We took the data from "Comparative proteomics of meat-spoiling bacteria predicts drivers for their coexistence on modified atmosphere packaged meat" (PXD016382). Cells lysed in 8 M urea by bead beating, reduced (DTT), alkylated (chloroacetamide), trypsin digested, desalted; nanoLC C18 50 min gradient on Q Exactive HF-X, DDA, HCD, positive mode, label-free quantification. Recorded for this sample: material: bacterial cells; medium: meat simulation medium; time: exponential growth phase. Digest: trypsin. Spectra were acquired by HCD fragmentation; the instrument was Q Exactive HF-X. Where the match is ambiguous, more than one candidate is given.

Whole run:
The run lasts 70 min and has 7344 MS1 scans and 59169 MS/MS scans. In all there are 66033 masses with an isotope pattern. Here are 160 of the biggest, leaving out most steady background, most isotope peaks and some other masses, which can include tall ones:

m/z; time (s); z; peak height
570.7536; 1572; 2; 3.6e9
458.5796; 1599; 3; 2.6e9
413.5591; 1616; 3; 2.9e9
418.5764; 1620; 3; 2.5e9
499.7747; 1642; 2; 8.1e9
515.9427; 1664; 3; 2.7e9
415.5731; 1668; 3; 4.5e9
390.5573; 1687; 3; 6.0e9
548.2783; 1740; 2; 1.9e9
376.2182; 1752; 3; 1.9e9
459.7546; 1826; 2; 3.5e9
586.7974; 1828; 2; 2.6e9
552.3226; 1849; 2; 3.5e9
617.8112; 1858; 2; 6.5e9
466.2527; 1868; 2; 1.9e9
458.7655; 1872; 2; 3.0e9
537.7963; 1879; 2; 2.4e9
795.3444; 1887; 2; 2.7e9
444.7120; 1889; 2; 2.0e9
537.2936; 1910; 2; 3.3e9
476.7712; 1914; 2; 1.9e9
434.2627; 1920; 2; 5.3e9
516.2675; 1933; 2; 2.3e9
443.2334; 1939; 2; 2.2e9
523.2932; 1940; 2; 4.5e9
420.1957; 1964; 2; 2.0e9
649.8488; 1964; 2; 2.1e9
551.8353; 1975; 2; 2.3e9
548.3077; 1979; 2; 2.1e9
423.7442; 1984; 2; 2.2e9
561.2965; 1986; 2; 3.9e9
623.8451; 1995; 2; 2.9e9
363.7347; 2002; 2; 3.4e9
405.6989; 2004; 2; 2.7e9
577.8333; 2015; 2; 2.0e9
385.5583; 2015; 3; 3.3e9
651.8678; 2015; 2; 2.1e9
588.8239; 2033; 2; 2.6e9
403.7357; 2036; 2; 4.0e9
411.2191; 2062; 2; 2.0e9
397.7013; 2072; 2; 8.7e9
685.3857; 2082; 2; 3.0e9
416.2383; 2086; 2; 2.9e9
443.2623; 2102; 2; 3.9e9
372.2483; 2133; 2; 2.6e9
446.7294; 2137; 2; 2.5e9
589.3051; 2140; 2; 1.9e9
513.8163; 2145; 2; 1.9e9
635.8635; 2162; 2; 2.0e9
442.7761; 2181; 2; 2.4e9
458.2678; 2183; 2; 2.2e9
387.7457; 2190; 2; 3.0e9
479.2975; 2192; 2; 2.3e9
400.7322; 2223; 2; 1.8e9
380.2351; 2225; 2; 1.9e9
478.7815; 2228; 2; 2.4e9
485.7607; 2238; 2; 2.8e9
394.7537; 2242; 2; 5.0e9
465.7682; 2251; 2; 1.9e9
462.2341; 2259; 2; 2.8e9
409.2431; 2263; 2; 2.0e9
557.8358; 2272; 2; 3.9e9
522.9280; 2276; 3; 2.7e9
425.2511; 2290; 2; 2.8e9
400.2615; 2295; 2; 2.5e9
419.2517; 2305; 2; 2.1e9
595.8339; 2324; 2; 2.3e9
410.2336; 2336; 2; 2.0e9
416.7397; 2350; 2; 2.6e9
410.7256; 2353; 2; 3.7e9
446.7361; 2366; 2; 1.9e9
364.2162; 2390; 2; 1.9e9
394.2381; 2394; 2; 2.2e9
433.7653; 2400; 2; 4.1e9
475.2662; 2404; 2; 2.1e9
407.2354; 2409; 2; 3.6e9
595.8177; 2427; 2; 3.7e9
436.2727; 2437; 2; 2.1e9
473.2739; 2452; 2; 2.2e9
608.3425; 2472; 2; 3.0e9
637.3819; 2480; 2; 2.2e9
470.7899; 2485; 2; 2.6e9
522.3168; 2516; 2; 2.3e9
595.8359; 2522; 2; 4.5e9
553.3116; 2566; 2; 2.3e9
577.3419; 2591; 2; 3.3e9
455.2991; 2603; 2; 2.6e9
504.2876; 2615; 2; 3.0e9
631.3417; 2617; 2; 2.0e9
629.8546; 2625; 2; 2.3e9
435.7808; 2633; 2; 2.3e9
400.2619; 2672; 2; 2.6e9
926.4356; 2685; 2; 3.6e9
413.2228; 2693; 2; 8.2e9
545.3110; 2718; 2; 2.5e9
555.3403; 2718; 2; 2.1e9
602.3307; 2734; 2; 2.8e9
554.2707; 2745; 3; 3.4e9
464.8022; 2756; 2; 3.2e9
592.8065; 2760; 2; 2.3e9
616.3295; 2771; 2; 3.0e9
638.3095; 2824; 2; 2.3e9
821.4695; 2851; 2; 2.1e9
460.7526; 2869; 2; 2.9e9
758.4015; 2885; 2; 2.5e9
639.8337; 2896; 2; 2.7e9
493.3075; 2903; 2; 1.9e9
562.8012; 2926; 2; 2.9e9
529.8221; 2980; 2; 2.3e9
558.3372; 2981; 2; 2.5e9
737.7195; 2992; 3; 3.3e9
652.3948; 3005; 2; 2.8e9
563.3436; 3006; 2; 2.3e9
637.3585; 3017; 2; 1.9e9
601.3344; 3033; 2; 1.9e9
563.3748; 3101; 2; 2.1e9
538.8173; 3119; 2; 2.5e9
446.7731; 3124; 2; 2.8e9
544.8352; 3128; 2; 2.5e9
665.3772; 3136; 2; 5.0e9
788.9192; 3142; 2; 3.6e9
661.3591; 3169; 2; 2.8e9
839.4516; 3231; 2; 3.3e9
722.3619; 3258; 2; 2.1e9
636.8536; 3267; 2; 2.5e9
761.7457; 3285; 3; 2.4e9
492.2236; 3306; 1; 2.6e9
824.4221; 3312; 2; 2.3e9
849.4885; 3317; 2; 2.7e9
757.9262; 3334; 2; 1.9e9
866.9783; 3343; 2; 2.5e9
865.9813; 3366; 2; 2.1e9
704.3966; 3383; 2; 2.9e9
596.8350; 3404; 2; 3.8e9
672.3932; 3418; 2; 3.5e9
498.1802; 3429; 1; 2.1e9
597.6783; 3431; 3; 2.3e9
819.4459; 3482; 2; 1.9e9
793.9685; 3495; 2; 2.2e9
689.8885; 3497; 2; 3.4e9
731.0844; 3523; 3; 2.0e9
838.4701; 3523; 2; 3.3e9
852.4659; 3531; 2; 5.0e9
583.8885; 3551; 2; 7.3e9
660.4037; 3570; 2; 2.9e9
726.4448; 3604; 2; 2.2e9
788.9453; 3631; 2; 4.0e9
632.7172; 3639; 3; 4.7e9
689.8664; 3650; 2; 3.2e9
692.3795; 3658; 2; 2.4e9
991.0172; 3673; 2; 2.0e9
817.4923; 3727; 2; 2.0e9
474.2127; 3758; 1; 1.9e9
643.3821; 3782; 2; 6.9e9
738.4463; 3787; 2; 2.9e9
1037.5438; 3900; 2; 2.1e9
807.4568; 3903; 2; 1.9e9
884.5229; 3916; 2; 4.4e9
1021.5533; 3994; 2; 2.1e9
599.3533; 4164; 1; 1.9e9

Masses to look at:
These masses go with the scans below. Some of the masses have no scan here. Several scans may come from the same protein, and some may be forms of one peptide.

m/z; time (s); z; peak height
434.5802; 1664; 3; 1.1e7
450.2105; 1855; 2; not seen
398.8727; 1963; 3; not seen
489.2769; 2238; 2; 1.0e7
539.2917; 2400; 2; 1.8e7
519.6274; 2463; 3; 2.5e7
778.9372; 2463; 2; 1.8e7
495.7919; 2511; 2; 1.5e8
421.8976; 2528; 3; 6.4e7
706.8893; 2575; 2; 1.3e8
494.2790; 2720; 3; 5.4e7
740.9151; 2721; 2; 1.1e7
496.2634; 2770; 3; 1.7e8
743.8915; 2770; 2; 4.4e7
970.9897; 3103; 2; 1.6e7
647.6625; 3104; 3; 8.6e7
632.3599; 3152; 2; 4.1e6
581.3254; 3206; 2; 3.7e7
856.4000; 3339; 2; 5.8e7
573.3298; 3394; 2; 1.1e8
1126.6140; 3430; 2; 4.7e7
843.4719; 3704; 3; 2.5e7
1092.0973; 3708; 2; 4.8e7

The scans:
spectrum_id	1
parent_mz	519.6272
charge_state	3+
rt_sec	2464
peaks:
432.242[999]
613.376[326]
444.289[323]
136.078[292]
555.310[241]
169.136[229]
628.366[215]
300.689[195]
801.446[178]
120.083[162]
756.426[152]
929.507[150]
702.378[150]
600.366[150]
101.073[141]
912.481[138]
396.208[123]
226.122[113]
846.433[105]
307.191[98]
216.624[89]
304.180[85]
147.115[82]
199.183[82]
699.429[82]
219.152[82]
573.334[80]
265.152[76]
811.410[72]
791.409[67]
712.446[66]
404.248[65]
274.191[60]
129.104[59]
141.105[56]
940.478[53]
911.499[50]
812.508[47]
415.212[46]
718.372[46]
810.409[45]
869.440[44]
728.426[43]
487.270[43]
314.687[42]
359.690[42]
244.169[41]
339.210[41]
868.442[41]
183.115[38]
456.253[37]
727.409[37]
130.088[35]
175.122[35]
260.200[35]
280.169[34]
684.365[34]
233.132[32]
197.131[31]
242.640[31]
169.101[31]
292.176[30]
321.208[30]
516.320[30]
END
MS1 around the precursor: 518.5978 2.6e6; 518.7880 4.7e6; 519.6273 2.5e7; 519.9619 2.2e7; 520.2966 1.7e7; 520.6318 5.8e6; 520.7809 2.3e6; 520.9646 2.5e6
Plausible peptides: {"RFQPVQVEEPSIK": "99%"}
From: ATP-dependent Clp protease ATP-binding subunit (CNY62_06330, A0A1D2KCM1)
What each peak is: {"101.07": "imm. Q", "120.08": "imm. F", "129.10": "y1-18", "130.09": "y1-17", "147.12": "y1", "169.14": "int. PV-28", "197.13": "int. PV", "216.62": "b3^2", "226.12": "int. QP", "260.20": "y2", "265.15": "b4^2", "304.18": "b2", "314.69": "b5^2", "404.25": "a3", "415.21": "b3-17", "432.24": "b3", "444.29": "y4", "456.25": "y8-18^2", "573.33": "y5", "600.37": "a5", "628.37": "b5", "684.37": "y6-18", "702.38": "y6", "728.43": "a6", "756.43": "b6", "801.45": "y7", "911.50": "y8-18", "912.48": "y8-17", "929.51": "y8"}

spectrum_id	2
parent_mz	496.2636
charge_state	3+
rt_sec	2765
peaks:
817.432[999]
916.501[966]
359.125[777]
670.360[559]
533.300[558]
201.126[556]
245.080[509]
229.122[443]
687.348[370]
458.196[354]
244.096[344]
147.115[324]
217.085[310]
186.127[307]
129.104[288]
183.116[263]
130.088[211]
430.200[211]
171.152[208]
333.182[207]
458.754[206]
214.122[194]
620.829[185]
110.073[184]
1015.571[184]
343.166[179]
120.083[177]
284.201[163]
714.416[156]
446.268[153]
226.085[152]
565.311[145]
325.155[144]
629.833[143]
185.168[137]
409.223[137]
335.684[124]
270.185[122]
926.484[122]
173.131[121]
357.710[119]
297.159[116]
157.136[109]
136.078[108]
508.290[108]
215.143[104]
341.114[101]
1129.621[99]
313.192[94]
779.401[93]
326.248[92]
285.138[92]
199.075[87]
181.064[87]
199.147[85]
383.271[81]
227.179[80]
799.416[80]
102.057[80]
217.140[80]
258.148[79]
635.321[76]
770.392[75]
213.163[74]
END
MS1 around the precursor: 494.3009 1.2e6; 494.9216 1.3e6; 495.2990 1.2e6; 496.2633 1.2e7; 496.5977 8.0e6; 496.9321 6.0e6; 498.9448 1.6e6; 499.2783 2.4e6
Plausible peptides: {"IDENVVFHSLGEK": "99%"}
From: ATP-dependent Clp protease ATP-binding subunit (CNY62_06330, A0A1D2KCM1)
What each peak is: {"102.06": "imm. E", "110.07": "imm. H", "120.08": "imm. F", "129.10": "y1-18", "130.09": "y1-17", "147.12": "y1", "171.15": "int. VV-28", "186.13": "int. NV-28", "199.15": "int. VV", "201.13": "a2", "214.12": "int. NV", "217.09": "int. DE-28", "226.09": "int. EN-18", "229.12": "b2", "244.10": "int. EN", "245.08": "int. DE", "258.15": "y2-18", "285.14": "int. FH", "313.19": "int. NVV", "325.16": "int. ENV-18", "333.18": "y3", "335.68": "y6^2", "341.11": "int. DEN-18", "343.17": "int. ENV", "359.13": "int. DEN", "409.22": "y7^2", "446.27": "y4", "458.20": "int. DENV", "458.75": "y8^2", "508.29": "y9^2", "533.30": "y5", "565.31": "y10^2", "620.83": "y11-18^2", "629.83": "y11^2", "670.36": "y6", "687.35": "y12^2", "799.42": "y7-18", "817.43": "y7", "916.50": "y8", "1015.57": "y9", "1129.62": "y10"}

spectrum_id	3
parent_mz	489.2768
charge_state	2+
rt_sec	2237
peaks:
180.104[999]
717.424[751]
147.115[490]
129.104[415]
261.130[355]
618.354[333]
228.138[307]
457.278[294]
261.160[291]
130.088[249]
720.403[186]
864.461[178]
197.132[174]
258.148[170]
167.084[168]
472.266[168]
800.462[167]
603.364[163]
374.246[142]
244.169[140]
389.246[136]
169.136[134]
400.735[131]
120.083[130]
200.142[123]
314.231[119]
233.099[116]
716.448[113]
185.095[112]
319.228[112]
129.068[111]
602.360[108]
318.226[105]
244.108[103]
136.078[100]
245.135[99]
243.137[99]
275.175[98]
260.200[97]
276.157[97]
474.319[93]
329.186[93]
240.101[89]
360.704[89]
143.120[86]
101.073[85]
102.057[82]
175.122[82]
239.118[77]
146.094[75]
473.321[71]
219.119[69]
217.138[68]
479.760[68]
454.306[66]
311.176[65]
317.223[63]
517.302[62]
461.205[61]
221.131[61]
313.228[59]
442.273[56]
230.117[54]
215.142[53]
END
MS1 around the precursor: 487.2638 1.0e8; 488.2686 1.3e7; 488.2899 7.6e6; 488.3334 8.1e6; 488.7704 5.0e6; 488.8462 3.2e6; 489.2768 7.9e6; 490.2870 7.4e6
Plausible peptides: {"LM[Oxidation]VTQLEK": "99%"}
From: ATP-dependent Clp protease ATP-binding subunit (CNY62_06330, A0A1D2KCM1)
What each peak is: {"101.07": "imm. Q", "102.06": "imm. E", "129.10": "y1-18", "130.09": "y1-17", "147.12": "y1", "197.13": "b2-64", "258.15": "y2-18", "261.13": "b2", "276.16": "y2", "311.18": "int. VTQ-18", "329.19": "int. VTQ", "389.25": "y3", "442.27": "int. VTQL", "457.28": "prec-64^2", "517.30": "y4", "618.35": "y5", "717.42": "y6", "800.46": "y7-64", "864.46": "y7"}

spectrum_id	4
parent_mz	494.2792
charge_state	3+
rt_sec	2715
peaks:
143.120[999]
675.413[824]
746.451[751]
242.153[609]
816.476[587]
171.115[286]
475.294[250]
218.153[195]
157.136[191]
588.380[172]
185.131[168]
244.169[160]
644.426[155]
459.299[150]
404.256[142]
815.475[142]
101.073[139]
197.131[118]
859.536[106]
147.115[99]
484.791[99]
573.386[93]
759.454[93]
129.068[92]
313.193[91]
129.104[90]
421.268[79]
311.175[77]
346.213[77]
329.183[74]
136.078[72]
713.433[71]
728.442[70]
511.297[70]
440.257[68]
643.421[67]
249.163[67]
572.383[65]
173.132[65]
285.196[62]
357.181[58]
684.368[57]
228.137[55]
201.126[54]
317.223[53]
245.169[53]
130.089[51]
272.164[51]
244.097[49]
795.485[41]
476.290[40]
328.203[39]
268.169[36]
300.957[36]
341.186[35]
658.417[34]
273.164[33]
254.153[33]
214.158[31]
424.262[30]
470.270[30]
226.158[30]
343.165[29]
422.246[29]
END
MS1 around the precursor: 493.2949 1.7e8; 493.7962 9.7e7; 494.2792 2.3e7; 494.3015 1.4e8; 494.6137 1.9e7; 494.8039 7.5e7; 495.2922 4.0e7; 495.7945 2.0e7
Plausible peptides: {"LSEQDIHISLTPK": "90%"}
From: ATP-dependent Clp protease ATP-binding subunit (CNY62_06330, A0A1D2KCM1)
What each peak is: {"101.07": "imm. Q", "129.10": "y1-18", "130.09": "y1-17", "147.12": "y1", "173.13": "a2", "201.13": "b2", "226.16": "y2-18", "244.17": "y2", "658.42": "y6", "684.37": "y12^2", "795.49": "y7"}
Likely also present: GALASLASVAK/2 at m/z 494.30, with b2 129.07, y2 218.15, b3 242.15, b4 313.19, y3 317.22, y4 404.26, y5 475.29, y6 588.38, y7 675.41, y8 746.45, y9 859.54

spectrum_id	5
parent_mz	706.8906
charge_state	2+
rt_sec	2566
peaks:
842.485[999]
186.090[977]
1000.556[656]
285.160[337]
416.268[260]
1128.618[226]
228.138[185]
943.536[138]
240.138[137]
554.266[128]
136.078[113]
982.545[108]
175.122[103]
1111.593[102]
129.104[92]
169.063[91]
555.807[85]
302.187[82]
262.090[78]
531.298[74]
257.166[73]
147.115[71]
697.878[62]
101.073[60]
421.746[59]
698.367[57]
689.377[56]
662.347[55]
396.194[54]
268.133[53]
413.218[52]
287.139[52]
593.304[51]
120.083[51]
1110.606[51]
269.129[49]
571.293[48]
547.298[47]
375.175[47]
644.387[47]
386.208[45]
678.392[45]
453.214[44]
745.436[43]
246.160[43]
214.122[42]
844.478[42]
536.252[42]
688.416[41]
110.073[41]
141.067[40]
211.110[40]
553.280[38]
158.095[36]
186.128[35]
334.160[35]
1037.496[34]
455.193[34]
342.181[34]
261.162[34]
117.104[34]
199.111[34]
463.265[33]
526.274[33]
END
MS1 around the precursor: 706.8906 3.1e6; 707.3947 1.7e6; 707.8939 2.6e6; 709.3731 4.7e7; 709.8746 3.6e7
Plausible peptides: {"ANVQGTPTLDGLAR": "99%"}
From: ATP-dependent Clp protease ATP-binding subunit (CNY62_06330, A0A1D2KCM1)
What each peak is: {"101.07": "imm. Q", "158.10": "a2", "169.06": "b2-17", "175.12": "y1", "186.09": "b2", "186.13": "int. NV-28", "199.11": "int. TP", "214.12": "int. NV", "228.14": "int. VQ", "246.16": "y2", "257.17": "a3", "268.13": "b3-17", "269.13": "int. QGT-18", "285.16": "b3", "287.14": "int. QGT", "342.18": "int. NVQ", "386.21": "int. VQGT", "396.19": "b4-17", "413.22": "b4", "416.27": "y4", "421.75": "y8^2", "453.21": "b5-17", "463.27": "y9-18^2", "531.30": "y5", "553.28": "b6-18", "554.27": "b6-17", "555.81": "y11-18^2", "571.29": "b6", "644.39": "y6", "697.88": "prec-18^2", "745.44": "y7", "842.49": "y8", "943.54": "y9", "982.55": "y10-18", "1000.56": "y10", "1110.61": "y11-18", "1111.59": "y11-17", "1128.62": "y11"}

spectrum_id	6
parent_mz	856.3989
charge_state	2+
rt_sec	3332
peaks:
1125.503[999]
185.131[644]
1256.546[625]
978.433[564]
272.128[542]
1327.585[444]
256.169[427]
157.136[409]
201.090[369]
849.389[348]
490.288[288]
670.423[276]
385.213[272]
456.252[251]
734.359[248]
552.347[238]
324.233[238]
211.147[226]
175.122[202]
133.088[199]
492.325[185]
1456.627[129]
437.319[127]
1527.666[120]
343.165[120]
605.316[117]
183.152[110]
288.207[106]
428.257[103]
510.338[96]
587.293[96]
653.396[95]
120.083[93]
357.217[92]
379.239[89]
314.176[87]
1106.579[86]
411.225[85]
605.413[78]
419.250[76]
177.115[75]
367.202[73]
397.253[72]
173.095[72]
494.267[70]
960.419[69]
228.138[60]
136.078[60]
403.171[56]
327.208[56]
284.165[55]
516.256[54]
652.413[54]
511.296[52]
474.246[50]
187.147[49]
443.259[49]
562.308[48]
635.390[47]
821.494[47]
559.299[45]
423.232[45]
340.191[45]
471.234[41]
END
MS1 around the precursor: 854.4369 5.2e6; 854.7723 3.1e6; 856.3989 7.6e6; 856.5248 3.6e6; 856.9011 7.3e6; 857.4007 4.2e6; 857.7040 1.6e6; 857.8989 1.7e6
Plausible peptides: {"ALAEAMFEDEDAMIR": "99%"}
From: ATP-dependent Clp protease ATP-binding subunit (CNY62_06330, A0A1D2KCM1)
What each peak is: {"120.08": "imm. F", "157.14": "a2", "173.10": "int. AE-28", "175.12": "y1", "185.13": "b2", "201.09": "int. AE", "256.17": "b3", "272.13": "int. AEA", "288.21": "y2", "314.18": "int. LAE", "357.22": "a4", "367.20": "b4-18", "385.21": "b4", "403.17": "int. AEAM", "419.25": "y3", "428.26": "a5", "456.25": "b5", "490.29": "y4", "559.30": "a6", "587.29": "b6", "605.32": "y5", "734.36": "b7", "849.39": "y7", "960.42": "b9-18", "978.43": "b9", "1125.50": "y9", "1256.55": "y10", "1327.59": "y11", "1456.63": "y12", "1527.67": "y13"}

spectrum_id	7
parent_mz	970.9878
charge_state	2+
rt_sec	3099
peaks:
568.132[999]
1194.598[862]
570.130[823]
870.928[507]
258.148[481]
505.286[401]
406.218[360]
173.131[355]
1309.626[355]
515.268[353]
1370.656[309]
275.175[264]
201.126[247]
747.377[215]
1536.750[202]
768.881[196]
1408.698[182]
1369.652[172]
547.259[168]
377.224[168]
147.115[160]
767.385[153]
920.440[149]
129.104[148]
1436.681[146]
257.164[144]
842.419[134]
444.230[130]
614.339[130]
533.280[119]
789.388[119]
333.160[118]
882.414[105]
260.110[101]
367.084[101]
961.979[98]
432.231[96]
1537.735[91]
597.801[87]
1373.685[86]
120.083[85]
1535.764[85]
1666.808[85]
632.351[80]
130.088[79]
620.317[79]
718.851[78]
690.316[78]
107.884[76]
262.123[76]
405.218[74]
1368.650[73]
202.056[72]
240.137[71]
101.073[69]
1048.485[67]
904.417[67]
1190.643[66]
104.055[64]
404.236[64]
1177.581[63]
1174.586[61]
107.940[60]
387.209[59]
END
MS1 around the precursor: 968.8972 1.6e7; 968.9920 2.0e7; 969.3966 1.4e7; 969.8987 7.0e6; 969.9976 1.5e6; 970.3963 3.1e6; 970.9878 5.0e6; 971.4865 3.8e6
Plausible peptides: {"TVGFGAVDPSKDFDVMQK": "99%"}
From: ATP-dependent Clp protease ATP-binding subunit (CNY62_06330, A0A1D2KCM1)
What each peak is: {"101.07": "imm. Q", "104.06": "imm. M", "120.08": "imm. F", "129.10": "y1-18", "130.09": "y1-17", "147.12": "y1", "173.13": "a2", "201.13": "b2", "240.14": "b3-18", "257.16": "y2-18", "258.15": "b3", "260.11": "int. MQ", "262.12": "int. GFG", "275.18": "y2", "333.16": "int. GFGA", "377.22": "a4", "387.21": "b4-18", "405.22": "b4", "406.22": "y3", "444.23": "b5-18", "505.29": "y4", "515.27": "b6-18", "533.28": "b6", "597.80": "y10^2", "614.34": "b7-18", "620.32": "y5", "632.35": "b7", "690.32": "int. PSKDFD", "718.85": "b14^2", "747.38": "b8", "767.39": "y6", "768.88": "y14^2", "842.42": "y15^2", "870.93": "y16^2", "882.41": "y7", "961.98": "prec-18^2", "1174.59": "b12", "1177.58": "y10-17", "1194.60": "y10", "1309.63": "y11", "1408.70": "y12", "1436.68": "b14", "1535.76": "b15", "1536.75": "y14", "1666.81": "b16"}

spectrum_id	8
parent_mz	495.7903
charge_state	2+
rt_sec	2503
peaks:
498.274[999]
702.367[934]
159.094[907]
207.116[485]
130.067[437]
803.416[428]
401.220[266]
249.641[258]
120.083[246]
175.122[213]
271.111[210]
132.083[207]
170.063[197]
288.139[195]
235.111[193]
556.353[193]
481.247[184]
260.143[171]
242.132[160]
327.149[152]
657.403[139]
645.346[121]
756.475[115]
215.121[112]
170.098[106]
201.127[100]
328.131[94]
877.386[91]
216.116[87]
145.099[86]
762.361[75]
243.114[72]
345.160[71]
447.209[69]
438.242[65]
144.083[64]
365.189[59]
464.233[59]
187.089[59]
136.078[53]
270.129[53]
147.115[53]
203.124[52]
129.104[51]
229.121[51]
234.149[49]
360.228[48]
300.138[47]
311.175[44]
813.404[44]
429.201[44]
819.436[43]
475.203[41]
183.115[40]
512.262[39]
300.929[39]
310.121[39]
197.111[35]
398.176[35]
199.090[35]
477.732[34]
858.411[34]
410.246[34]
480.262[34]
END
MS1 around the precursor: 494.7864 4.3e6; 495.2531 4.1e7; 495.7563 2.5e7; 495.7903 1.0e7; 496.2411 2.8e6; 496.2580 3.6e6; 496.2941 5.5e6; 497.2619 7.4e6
Plausible peptides: {"SFVTPVNVK": "99%"}
From: ATP-dependent Clp protease ATP-binding subunit (CNY62_06330, A0A1D2KCM1)
What each peak is: {"120.08": "imm. F", "129.10": "y1-18", "147.12": "y1", "207.12": "a2", "235.11": "b2", "360.23": "y3", "556.35": "y5", "657.40": "y6", "756.48": "y7"}
Likely also present: WTGFPPER/2 at m/z 495.25, with y1 175.12, b2 288.14, b3 345.16, y3 401.22, y4 498.27, y5 645.35, y6 702.37, y7 803.42

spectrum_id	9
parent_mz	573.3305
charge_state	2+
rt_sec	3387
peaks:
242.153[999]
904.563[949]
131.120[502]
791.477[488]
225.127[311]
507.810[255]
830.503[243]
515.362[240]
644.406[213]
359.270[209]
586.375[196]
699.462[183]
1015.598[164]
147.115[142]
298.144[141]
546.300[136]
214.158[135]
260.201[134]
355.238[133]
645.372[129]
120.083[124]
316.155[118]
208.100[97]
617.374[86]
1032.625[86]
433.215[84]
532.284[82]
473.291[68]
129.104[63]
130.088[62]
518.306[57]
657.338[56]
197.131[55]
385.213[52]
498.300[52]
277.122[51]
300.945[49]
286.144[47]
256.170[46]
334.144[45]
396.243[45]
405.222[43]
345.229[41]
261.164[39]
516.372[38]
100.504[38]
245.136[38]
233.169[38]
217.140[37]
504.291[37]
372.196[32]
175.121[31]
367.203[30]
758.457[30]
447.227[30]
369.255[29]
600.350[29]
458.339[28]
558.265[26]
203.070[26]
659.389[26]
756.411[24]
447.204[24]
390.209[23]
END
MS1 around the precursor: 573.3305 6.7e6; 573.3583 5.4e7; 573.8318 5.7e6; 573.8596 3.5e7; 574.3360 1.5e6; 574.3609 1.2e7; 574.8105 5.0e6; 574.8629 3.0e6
Plausible peptides: {"DSIMILQGLR": "90%"}
From: ATP-dependent Clp protease ATP-binding subunit (CNY62_06330, A0A1D2KCM1)
What each peak is: {"175.12": "y1", "203.07": "b2", "298.14": "b3-18", "316.16": "b3", "345.23": "y3", "473.29": "y4", "586.38": "y5", "699.46": "y6", "830.50": "y7"}

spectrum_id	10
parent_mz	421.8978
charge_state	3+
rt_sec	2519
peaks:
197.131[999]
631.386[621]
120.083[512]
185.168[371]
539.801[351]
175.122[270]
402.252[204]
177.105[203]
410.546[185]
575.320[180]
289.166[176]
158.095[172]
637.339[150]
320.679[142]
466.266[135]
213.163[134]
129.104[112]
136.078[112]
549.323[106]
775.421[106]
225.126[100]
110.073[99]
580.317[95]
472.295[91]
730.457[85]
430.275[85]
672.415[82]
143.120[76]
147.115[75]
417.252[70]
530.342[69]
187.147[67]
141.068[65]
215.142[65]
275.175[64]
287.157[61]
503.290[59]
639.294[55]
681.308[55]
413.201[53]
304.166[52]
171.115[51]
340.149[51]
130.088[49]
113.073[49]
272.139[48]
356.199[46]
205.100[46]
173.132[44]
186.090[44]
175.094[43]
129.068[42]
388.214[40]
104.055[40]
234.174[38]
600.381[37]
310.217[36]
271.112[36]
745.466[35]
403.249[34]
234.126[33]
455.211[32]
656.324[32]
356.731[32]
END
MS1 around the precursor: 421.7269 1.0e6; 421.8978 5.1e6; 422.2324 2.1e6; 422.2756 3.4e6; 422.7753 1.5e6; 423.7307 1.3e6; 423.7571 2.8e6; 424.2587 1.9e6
Plausible peptides: {"NAFRPEFLNR": "99%"}
From: ATP-dependent Clp protease ATP-binding subunit (CNY62_06330, A0A1D2KCM1)
What each peak is: {"120.08": "imm. F", "158.10": "a2", "175.12": "y1", "186.09": "b2", "272.14": "y2-17", "289.17": "y2", "388.21": "y6^2", "402.25": "y3", "466.27": "y7^2", "539.80": "y8^2", "549.32": "y4", "575.32": "y9^2", "775.42": "y6"}

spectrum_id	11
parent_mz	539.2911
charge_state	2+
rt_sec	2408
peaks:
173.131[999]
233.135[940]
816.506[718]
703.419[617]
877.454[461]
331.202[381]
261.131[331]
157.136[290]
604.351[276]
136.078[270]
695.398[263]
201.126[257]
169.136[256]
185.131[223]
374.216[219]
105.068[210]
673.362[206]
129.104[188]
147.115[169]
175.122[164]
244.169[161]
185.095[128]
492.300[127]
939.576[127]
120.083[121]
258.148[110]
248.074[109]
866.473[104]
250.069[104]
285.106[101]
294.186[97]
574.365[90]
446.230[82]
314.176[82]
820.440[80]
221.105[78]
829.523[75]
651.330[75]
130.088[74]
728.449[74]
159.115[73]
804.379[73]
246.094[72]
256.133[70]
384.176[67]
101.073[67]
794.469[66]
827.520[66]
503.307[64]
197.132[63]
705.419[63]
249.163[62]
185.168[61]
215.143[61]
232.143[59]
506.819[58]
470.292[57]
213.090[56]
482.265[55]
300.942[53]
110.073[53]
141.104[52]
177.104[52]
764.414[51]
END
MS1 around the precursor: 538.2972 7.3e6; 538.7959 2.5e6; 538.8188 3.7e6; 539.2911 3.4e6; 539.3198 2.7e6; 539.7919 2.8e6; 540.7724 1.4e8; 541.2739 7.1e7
Against scan 7, the neutral mass is about 863.39 Da lighter. The peaks in common include that scan's b2, b3 and y1. Moved by the same mass: scan 7's y10 to 331.20 (y3 here), y11 to 446.23 (y4 here), y14 to 673.36 (y7 here).
Plausible peptides: {"TVGFGAVDPSK": "99%"}
From: ATP-dependent Clp protease ATP-binding subunit (CNY62_06330, A0A1D2KCM1)
What each peak is: {"120.08": "imm. F", "129.10": "y1-18", "130.09": "y1-17", "147.12": "y1", "173.13": "a2", "201.13": "b2", "258.15": "b3", "314.18": "y3-17", "331.20": "y3", "446.23": "y4", "673.36": "y7", "820.44": "y8", "877.45": "y9"}

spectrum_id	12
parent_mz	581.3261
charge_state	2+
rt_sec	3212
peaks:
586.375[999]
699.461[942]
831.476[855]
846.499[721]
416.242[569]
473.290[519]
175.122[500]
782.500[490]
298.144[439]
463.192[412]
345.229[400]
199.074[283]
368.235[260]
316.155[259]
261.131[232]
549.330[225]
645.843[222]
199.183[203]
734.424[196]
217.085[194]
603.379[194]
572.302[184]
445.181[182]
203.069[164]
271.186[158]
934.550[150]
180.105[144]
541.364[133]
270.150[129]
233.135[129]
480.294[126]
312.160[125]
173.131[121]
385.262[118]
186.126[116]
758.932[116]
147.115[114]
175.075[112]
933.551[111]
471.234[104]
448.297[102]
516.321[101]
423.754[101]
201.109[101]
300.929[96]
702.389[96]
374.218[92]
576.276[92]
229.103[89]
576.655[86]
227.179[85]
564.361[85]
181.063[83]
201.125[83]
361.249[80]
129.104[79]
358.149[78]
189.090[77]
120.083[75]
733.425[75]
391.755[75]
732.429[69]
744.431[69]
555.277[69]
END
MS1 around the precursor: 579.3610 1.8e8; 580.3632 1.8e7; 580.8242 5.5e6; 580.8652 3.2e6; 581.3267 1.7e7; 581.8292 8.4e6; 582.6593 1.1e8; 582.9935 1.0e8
Against scan 9, this peptide measures about 15.99 Da heavier. The peaks in common include scan 9's b2, b3, y1, y3, y4, y5 and y6. Moved by the same mass: scan 9's y7 to 846.50.
Plausible peptides: {"DSIM[Oxidation]ILQGLR": "99%"}
From: ATP-dependent Clp protease ATP-binding subunit (CNY62_06330, A0A1D2KCM1)
What each peak is: {"173.13": "int. SI-28", "175.08": "a2", "175.12": "y1", "199.18": "int. IL-28", "201.13": "int. SI", "203.07": "b2", "227.18": "int. IL", "233.14": "int. IM[Oxidation]-28", "261.13": "int. IM[Oxidation]", "298.14": "b3-18", "316.16": "b3", "345.23": "y3", "374.22": "int. IM[Oxidation]I", "391.76": "y7-64^2", "423.75": "y7^2", "445.18": "b4-18", "448.30": "y8-64^2", "463.19": "b4", "473.29": "y4", "480.29": "y8^2", "549.33": "prec-64^2", "576.28": "b5", "586.38": "y5", "699.46": "y6", "782.50": "y7-64", "846.50": "y7"}
Likely also present: ESIPMLETLK/2 at m/z 580.82, with y1 147.12, b2 217.09, y3 361.25, y5 603.38, y6 734.42, y7 831.48

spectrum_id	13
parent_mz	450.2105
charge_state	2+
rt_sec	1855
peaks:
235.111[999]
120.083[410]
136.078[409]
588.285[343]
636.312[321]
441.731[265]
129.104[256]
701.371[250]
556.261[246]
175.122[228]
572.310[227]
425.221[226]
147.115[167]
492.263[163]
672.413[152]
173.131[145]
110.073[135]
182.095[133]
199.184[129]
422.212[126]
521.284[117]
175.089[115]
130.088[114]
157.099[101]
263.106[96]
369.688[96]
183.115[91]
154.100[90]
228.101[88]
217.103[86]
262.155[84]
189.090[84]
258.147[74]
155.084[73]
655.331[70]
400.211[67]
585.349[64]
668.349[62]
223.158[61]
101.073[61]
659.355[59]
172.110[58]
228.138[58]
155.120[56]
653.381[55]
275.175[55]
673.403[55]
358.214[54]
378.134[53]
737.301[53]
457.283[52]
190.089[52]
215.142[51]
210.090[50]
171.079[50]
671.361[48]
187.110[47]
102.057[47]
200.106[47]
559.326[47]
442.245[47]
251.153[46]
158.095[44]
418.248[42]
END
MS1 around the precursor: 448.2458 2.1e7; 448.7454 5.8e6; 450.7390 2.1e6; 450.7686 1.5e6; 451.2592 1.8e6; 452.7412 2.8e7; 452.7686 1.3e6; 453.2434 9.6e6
Plausible peptides: {"DFDVM[Oxidation]QK as its M+1 isotope": "99%"}
From: ATP-dependent Clp protease ATP-binding subunit (CNY62_06330, A0A1D2KCM1)
What each peak is: {"101.07": "imm. Q", "120.08": "imm. F", "129.10": "y1-18", "130.09": "y1-17", "147.12": "y1", "235.11": "a2", "258.15": "y2-17", "263.11": "b2", "275.18": "y2", "358.21": "y3-64", "378.13": "b3", "422.21": "y3", "457.28": "y4-64", "521.28": "y4", "572.31": "y5-64", "636.31": "y5"}

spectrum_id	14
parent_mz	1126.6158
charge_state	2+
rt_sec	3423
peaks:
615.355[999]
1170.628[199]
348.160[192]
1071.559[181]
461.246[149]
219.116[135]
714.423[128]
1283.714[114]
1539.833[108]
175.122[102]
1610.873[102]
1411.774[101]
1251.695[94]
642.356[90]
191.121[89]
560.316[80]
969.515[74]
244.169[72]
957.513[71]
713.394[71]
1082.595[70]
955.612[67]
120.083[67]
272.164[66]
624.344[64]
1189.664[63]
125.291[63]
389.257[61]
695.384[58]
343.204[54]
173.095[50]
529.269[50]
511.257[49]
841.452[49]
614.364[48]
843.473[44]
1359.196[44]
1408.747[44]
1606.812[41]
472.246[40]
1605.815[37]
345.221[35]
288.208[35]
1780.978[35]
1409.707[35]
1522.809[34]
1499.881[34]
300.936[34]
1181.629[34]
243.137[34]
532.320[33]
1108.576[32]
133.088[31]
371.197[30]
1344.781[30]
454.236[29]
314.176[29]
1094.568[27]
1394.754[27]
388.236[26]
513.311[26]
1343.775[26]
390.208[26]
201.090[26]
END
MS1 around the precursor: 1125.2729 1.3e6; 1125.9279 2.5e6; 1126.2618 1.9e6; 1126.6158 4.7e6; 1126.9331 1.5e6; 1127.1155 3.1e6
Plausible peptides: {"TAVAEGLAQQIVNNEVPETLR": "99%"}
From: ATP-dependent Clp protease ATP-binding subunit (CNY62_06330, A0A1D2KCM1)
What each peak is: {"173.10": "b2", "175.12": "y1", "201.09": "int. AE", "244.17": "a3", "272.16": "b3", "288.21": "y2", "343.20": "b4", "371.20": "int. AVAE", "389.26": "y3", "454.24": "b5-18", "472.25": "b5", "511.26": "b6-18", "529.27": "b6", "614.36": "a7", "615.36": "y5", "624.34": "b7-18", "642.36": "b7", "695.38": "b8-18", "713.39": "b8", "714.42": "y6", "841.45": "b9", "843.47": "y7", "957.51": "y8", "969.52": "b10", "1071.56": "y9", "1082.60": "b11", "1170.63": "y10", "1283.71": "y11", "1394.75": "y12-17", "1411.77": "y12", "1522.81": "y13-17", "1539.83": "y13", "1610.87": "y14", "1780.98": "y16"}

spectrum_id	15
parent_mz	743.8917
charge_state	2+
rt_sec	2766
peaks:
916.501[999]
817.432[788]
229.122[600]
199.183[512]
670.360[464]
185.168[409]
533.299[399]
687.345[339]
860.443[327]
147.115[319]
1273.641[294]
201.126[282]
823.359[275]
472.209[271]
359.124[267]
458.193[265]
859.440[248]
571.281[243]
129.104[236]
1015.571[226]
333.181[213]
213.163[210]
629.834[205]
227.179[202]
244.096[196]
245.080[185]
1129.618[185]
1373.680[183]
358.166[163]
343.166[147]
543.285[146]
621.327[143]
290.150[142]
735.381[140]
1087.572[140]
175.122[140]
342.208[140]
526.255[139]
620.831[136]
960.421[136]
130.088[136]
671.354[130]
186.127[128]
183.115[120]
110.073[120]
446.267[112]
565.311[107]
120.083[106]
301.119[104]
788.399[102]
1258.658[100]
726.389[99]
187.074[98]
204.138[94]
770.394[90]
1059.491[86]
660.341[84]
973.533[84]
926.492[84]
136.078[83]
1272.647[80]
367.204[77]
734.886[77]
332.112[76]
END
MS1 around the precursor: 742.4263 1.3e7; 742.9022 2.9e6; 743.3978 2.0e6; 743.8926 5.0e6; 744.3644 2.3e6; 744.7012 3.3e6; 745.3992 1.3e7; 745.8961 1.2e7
The same neutral mass as scan 2, at another charge and at about the same time. Shared peaks include that scan's y6, y7, y8, y9, y10, y10^2, y11^2 and y12^2.
Plausible peptides: {"IDENVVFHSLGEK": "99%"}
From: ATP-dependent Clp protease ATP-binding subunit (CNY62_06330, A0A1D2KCM1)
What each peak is: {"110.07": "imm. H", "120.08": "imm. F", "129.10": "y1-18", "130.09": "y1-17", "147.12": "y1", "187.07": "int. GE", "201.13": "a2", "229.12": "b2", "244.10": "int. EN", "245.08": "int. DE", "333.18": "y3", "343.17": "int. ENV", "358.17": "b3", "359.12": "int. DEN", "446.27": "y4", "458.19": "int. DENV", "472.21": "b4", "533.30": "y5", "543.29": "a5", "565.31": "y10^2", "571.28": "b5", "620.83": "y11-18^2", "621.33": "y11-18^2 iso1", "629.83": "y11^2", "670.36": "y6", "687.35": "y12^2", "734.89": "prec-18^2", "735.38": "prec-17^2", "817.43": "y7", "916.50": "y8", "1015.57": "y9", "1129.62": "y10", "1258.66": "y11", "1373.68": "y12"}

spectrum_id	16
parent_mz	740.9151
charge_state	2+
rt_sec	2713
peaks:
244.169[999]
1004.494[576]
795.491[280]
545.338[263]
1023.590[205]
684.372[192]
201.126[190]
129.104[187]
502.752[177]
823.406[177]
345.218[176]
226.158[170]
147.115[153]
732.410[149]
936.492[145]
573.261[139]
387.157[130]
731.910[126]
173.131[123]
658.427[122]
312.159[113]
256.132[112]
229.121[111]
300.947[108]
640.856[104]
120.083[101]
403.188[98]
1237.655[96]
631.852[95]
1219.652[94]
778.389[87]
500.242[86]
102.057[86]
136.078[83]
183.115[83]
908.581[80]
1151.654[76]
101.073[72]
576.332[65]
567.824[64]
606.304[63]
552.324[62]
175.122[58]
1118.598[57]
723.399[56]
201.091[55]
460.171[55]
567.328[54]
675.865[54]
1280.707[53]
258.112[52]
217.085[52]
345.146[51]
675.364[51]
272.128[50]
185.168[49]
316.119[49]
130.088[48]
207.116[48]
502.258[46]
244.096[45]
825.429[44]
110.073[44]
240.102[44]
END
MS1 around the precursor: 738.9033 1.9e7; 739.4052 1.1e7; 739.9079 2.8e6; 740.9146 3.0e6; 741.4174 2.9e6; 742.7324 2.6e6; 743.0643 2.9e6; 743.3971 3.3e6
Same neutral mass as scan 4, at another charge and at about the same time. The peaks in common include that scan's b2, y1, y2, y6, y7 and y12^2.
Plausible peptides: {"LSEQDIHISLTPK": "99%"}
From: ATP-dependent Clp protease ATP-binding subunit (CNY62_06330, A0A1D2KCM1)
What each peak is: {"101.07": "imm. Q", "102.06": "imm. E", "110.07": "imm. H", "129.10": "y1-18", "130.09": "y1-17", "147.12": "y1", "173.13": "a2", "183.12": "b2-18", "201.13": "b2", "217.09": "int. SE", "226.16": "y2-18", "229.12": "int. DI", "240.10": "int. EQ-18", "244.10": "int. QD", "244.17": "y2", "258.11": "int. EQ", "312.16": "b3-18", "345.15": "int. SEQ", "345.22": "y3", "460.17": "int. SEQD", "545.34": "y5", "567.33": "y10-18^2", "567.82": "y10-17^2", "573.26": "b5", "576.33": "y10^2", "631.85": "y11-18^2", "640.86": "y11^2", "658.43": "y6", "675.36": "y12-18^2", "675.87": "y12-17^2", "684.37": "y12^2", "731.91": "prec-18^2", "732.41": "prec-18^2 iso1", "795.49": "y7", "823.41": "b7", "936.49": "b8", "1023.59": "y9", "1118.60": "b10-18", "1151.65": "y10", "1219.65": "b11-18", "1237.66": "b11", "1280.71": "y11"}

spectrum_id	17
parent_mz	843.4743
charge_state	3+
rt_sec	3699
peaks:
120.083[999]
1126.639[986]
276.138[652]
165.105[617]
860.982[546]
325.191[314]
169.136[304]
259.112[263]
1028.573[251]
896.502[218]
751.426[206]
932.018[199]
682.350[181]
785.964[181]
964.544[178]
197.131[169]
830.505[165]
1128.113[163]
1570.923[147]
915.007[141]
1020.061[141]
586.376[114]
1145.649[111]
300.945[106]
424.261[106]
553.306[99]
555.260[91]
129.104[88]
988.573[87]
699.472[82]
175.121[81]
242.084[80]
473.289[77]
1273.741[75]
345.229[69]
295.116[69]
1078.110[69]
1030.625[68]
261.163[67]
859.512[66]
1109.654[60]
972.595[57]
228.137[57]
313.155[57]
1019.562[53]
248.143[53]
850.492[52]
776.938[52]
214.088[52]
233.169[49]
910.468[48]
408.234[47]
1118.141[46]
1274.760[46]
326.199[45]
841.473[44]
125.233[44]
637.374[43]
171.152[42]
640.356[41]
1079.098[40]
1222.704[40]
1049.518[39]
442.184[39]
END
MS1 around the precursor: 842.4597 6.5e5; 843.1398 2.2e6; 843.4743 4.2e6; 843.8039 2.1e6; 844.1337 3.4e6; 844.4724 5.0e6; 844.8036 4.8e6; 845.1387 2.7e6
Plausible peptides: {"FQPVQVEEPSIKDSIMILQGLR as its M+1 isotope": "99%"}
From: ATP-dependent Clp protease ATP-binding subunit (CNY62_06330, A0A1D2KCM1)
What each peak is: {"120.08": "imm. F", "169.14": "int. PV-28", "175.12": "y1", "197.13": "int. PV", "228.14": "int. VQ", "248.14": "a2", "259.11": "b2-17", "276.14": "b2", "325.19": "int. QPV", "345.23": "y3", "424.26": "int. PVQV", "473.29": "y4", "553.31": "int. PVQVE", "586.38": "y5", "637.37": "y11^2", "682.35": "int. PVQVEE", "751.43": "y20^3", "785.96": "y14^2", "830.51": "y7", "841.47": "y15-18^2", "850.49": "y15^2", "915.01": "y16^2", "964.54": "y17^2", "1019.56": "y18-18^2", "1020.06": "y18-17^2", "1028.57": "y18^2", "1030.63": "y9", "1078.11": "y19^2", "1126.64": "y20^2", "1145.65": "y10", "1273.74": "y11", "1570.92": "y14"}

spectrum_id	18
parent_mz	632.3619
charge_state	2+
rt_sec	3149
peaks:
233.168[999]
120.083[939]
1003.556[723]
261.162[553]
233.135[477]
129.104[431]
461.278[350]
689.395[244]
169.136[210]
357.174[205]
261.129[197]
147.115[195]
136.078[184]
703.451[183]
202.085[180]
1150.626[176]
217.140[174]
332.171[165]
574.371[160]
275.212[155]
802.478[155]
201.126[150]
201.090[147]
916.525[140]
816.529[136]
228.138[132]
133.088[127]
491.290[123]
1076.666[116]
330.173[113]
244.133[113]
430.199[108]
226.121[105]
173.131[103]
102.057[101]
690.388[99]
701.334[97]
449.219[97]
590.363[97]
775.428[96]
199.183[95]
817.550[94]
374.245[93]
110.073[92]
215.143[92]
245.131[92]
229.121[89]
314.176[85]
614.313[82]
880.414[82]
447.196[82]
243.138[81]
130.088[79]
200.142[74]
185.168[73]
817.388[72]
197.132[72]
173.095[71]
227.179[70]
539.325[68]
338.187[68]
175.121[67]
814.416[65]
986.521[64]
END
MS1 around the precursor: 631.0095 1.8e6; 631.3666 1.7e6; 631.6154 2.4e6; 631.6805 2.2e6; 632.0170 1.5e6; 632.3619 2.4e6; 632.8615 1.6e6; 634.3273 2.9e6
Plausible peptides: {"IFSNLDISLNK": "99%"}
From: ATP-dependent Clp protease ATP-binding subunit (CNY62_06330, A0A1D2KCM1)
What each peak is: {"120.08": "imm. F", "129.10": "y1-18", "130.09": "y1-17", "147.12": "y1", "173.13": "int. IS-28", "200.14": "int. NL-28", "201.13": "int. IS", "202.09": "int. SN", "228.14": "int. NL", "229.12": "int. LD", "233.17": "a2", "244.13": "y2-17", "261.16": "b2", "374.25": "y3", "430.20": "int. SNLD", "461.28": "y4", "689.40": "y6", "802.48": "y7", "916.53": "y8", "1003.56": "b9", "1150.63": "y10"}

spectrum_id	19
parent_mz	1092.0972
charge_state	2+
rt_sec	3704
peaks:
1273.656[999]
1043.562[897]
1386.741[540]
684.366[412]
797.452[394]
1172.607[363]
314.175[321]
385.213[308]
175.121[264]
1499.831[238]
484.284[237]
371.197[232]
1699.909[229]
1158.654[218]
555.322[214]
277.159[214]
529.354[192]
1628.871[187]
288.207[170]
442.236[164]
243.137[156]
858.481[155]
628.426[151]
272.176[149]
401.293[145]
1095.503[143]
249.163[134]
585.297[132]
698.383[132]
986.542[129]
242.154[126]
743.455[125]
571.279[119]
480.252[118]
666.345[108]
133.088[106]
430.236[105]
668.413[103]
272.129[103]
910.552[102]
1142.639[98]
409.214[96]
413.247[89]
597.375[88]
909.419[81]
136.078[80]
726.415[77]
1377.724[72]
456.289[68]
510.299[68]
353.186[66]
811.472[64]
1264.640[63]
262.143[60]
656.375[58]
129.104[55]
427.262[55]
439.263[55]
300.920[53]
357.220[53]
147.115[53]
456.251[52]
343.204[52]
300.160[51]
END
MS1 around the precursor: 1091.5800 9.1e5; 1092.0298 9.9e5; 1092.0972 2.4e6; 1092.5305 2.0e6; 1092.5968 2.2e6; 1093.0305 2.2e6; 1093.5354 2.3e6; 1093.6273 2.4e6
Plausible peptides: {"IEAAVAELITEGQDDVQIIR": "99%"}
From: ATP-dependent Clp protease ATP-binding subunit (CNY62_06330, A0A1D2KCM1)
What each peak is: {"175.12": "y1", "242.15": "int. QI", "243.14": "b2", "272.13": "int. EAA", "288.21": "y2", "300.16": "int. VAE", "314.18": "b3", "357.22": "a4", "371.20": "int. EAAV", "385.21": "b4", "401.29": "y3", "413.25": "int. VAEL", "427.26": "int. AELI", "456.25": "int. DVQI", "456.29": "a5", "484.28": "b5", "529.35": "y4", "555.32": "b6", "628.43": "y5", "656.38": "a7", "684.37": "b7", "743.46": "y6", "797.45": "b8", "858.48": "y7", "986.54": "y8", "1043.56": "y9", "1172.61": "y10", "1273.66": "y11", "1386.74": "y12", "1499.83": "y13", "1628.87": "y14", "1699.91": "y15"}

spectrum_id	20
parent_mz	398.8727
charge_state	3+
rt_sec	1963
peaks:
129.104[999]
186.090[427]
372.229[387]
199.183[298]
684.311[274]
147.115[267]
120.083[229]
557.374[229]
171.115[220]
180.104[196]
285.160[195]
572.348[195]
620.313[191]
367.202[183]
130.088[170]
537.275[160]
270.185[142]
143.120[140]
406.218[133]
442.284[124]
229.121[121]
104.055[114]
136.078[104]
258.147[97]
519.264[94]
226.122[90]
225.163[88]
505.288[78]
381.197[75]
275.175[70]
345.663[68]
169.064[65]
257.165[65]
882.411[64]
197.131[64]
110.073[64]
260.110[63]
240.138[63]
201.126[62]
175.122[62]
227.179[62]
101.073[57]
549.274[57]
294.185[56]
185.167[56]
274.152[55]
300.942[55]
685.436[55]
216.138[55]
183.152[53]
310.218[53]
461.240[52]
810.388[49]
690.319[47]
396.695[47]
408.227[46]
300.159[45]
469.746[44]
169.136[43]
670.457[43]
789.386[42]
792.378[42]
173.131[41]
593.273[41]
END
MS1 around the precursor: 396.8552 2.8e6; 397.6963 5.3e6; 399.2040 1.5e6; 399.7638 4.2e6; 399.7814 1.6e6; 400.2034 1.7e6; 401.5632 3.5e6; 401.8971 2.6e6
Relative to scan 7, this peptide measures about 746.36 Da lighter. Shared peaks include that scan's y1, y2, y3, y4, y5 and y7. Moved by the same mass, divided by the ion's charge: scan 7's b14 to 690.32 (b6 here), b14^2 to 345.66 (b6^2 here), b15 to 789.39 (b7 here).
Plausible peptides: {"PSKDFDVMQK": "99%"}
From: ATP-dependent Clp protease ATP-binding subunit (CNY62_06330, A0A1D2KCM1)
What each peak is: {"101.07": "imm. Q", "104.06": "imm. M", "120.08": "imm. F", "129.10": "y1-18", "130.09": "y1-17", "147.12": "y1", "257.17": "y2-18", "258.15": "y2-17", "275.18": "y2", "345.66": "b6^2", "406.22": "y3", "505.29": "y4", "549.27": "y9^2", "620.31": "y5", "690.32": "b6", "789.39": "b7", "882.41": "y7"}

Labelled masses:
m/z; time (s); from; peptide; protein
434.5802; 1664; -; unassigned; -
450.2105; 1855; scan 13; DFDVM[Oxidation]QK as its M+1 isotope; ATP-dependent Clp protease ATP-binding subunit (A0A1D2KCM1)
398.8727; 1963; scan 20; PSKDFDVMQK; ATP-dependent Clp protease ATP-binding subunit (A0A1D2KCM1)
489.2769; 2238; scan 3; LM[Oxidation]VTQLEK; ATP-dependent Clp protease ATP-binding subunit (A0A1D2KCM1)
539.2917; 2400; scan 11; TVGFGAVDPSK; ATP-dependent Clp protease ATP-binding subunit (A0A1D2KCM1)
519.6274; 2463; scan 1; RFQPVQVEEPSIK; ATP-dependent Clp protease ATP-binding subunit (A0A1D2KCM1)
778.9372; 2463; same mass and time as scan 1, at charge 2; RFQPVQVEEPSIK; ATP-dependent Clp protease ATP-binding subunit (A0A1D2KCM1)
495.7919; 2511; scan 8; SFVTPVNVK; ATP-dependent Clp protease ATP-binding subunit (A0A1D2KCM1)
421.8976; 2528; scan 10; NAFRPEFLNR; ATP-dependent Clp protease ATP-binding subunit (A0A1D2KCM1)
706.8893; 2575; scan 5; ANVQGTPTLDGLAR; ATP-dependent Clp protease ATP-binding subunit (A0A1D2KCM1)
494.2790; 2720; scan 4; LSEQDIHISLTPK; ATP-dependent Clp protease ATP-binding subunit (A0A1D2KCM1)
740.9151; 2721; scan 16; LSEQDIHISLTPK; ATP-dependent Clp protease ATP-binding subunit (A0A1D2KCM1)
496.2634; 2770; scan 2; IDENVVFHSLGEK; ATP-dependent Clp protease ATP-binding subunit (A0A1D2KCM1)
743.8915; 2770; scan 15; IDENVVFHSLGEK; ATP-dependent Clp protease ATP-binding subunit (A0A1D2KCM1)
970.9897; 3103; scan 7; TVGFGAVDPSKDFDVMQK; ATP-dependent Clp protease ATP-binding subunit (A0A1D2KCM1)
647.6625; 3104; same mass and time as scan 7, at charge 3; TVGFGAVDPSKDFDVMQK; ATP-dependent Clp protease ATP-binding subunit (A0A1D2KCM1)
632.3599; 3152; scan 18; IFSNLDISLNK; ATP-dependent Clp protease ATP-binding subunit (A0A1D2KCM1)
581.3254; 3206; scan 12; DSIM[Oxidation]ILQGLR; ATP-dependent Clp protease ATP-binding subunit (A0A1D2KCM1)
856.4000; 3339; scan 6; ALAEAMFEDEDAMIR; ATP-dependent Clp protease ATP-binding subunit (A0A1D2KCM1)
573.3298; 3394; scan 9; DSIMILQGLR; ATP-dependent Clp protease ATP-binding subunit (A0A1D2KCM1)
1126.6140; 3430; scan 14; TAVAEGLAQQIVNNEVPETLR; ATP-dependent Clp protease ATP-binding subunit (A0A1D2KCM1)
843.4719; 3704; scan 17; FQPVQVEEPSIKDSIMILQGLR as its M+1 isotope; ATP-dependent Clp protease ATP-binding subunit (A0A1D2KCM1)
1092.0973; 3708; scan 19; IEAAVAELITEGQDDVQIIR; ATP-dependent Clp protease ATP-binding subunit (A0A1D2KCM1)

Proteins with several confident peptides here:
- Scans 1, 2, 3, 4, 5, 6, 7, 8, 9, 10, 11, 12, 13, 14, 15, 16, 17, 18, 19 and 20: 17 peptides of ATP-dependent Clp protease ATP-binding subunit (CNY62_06330, A0A1D2KCM1). These scans cover residues 60-79, 123-133, 154-167, 214-234, 332-354, 405-413, 556-570, 669-686, 694-716, 724-731 and 733-745 of its 833 residues.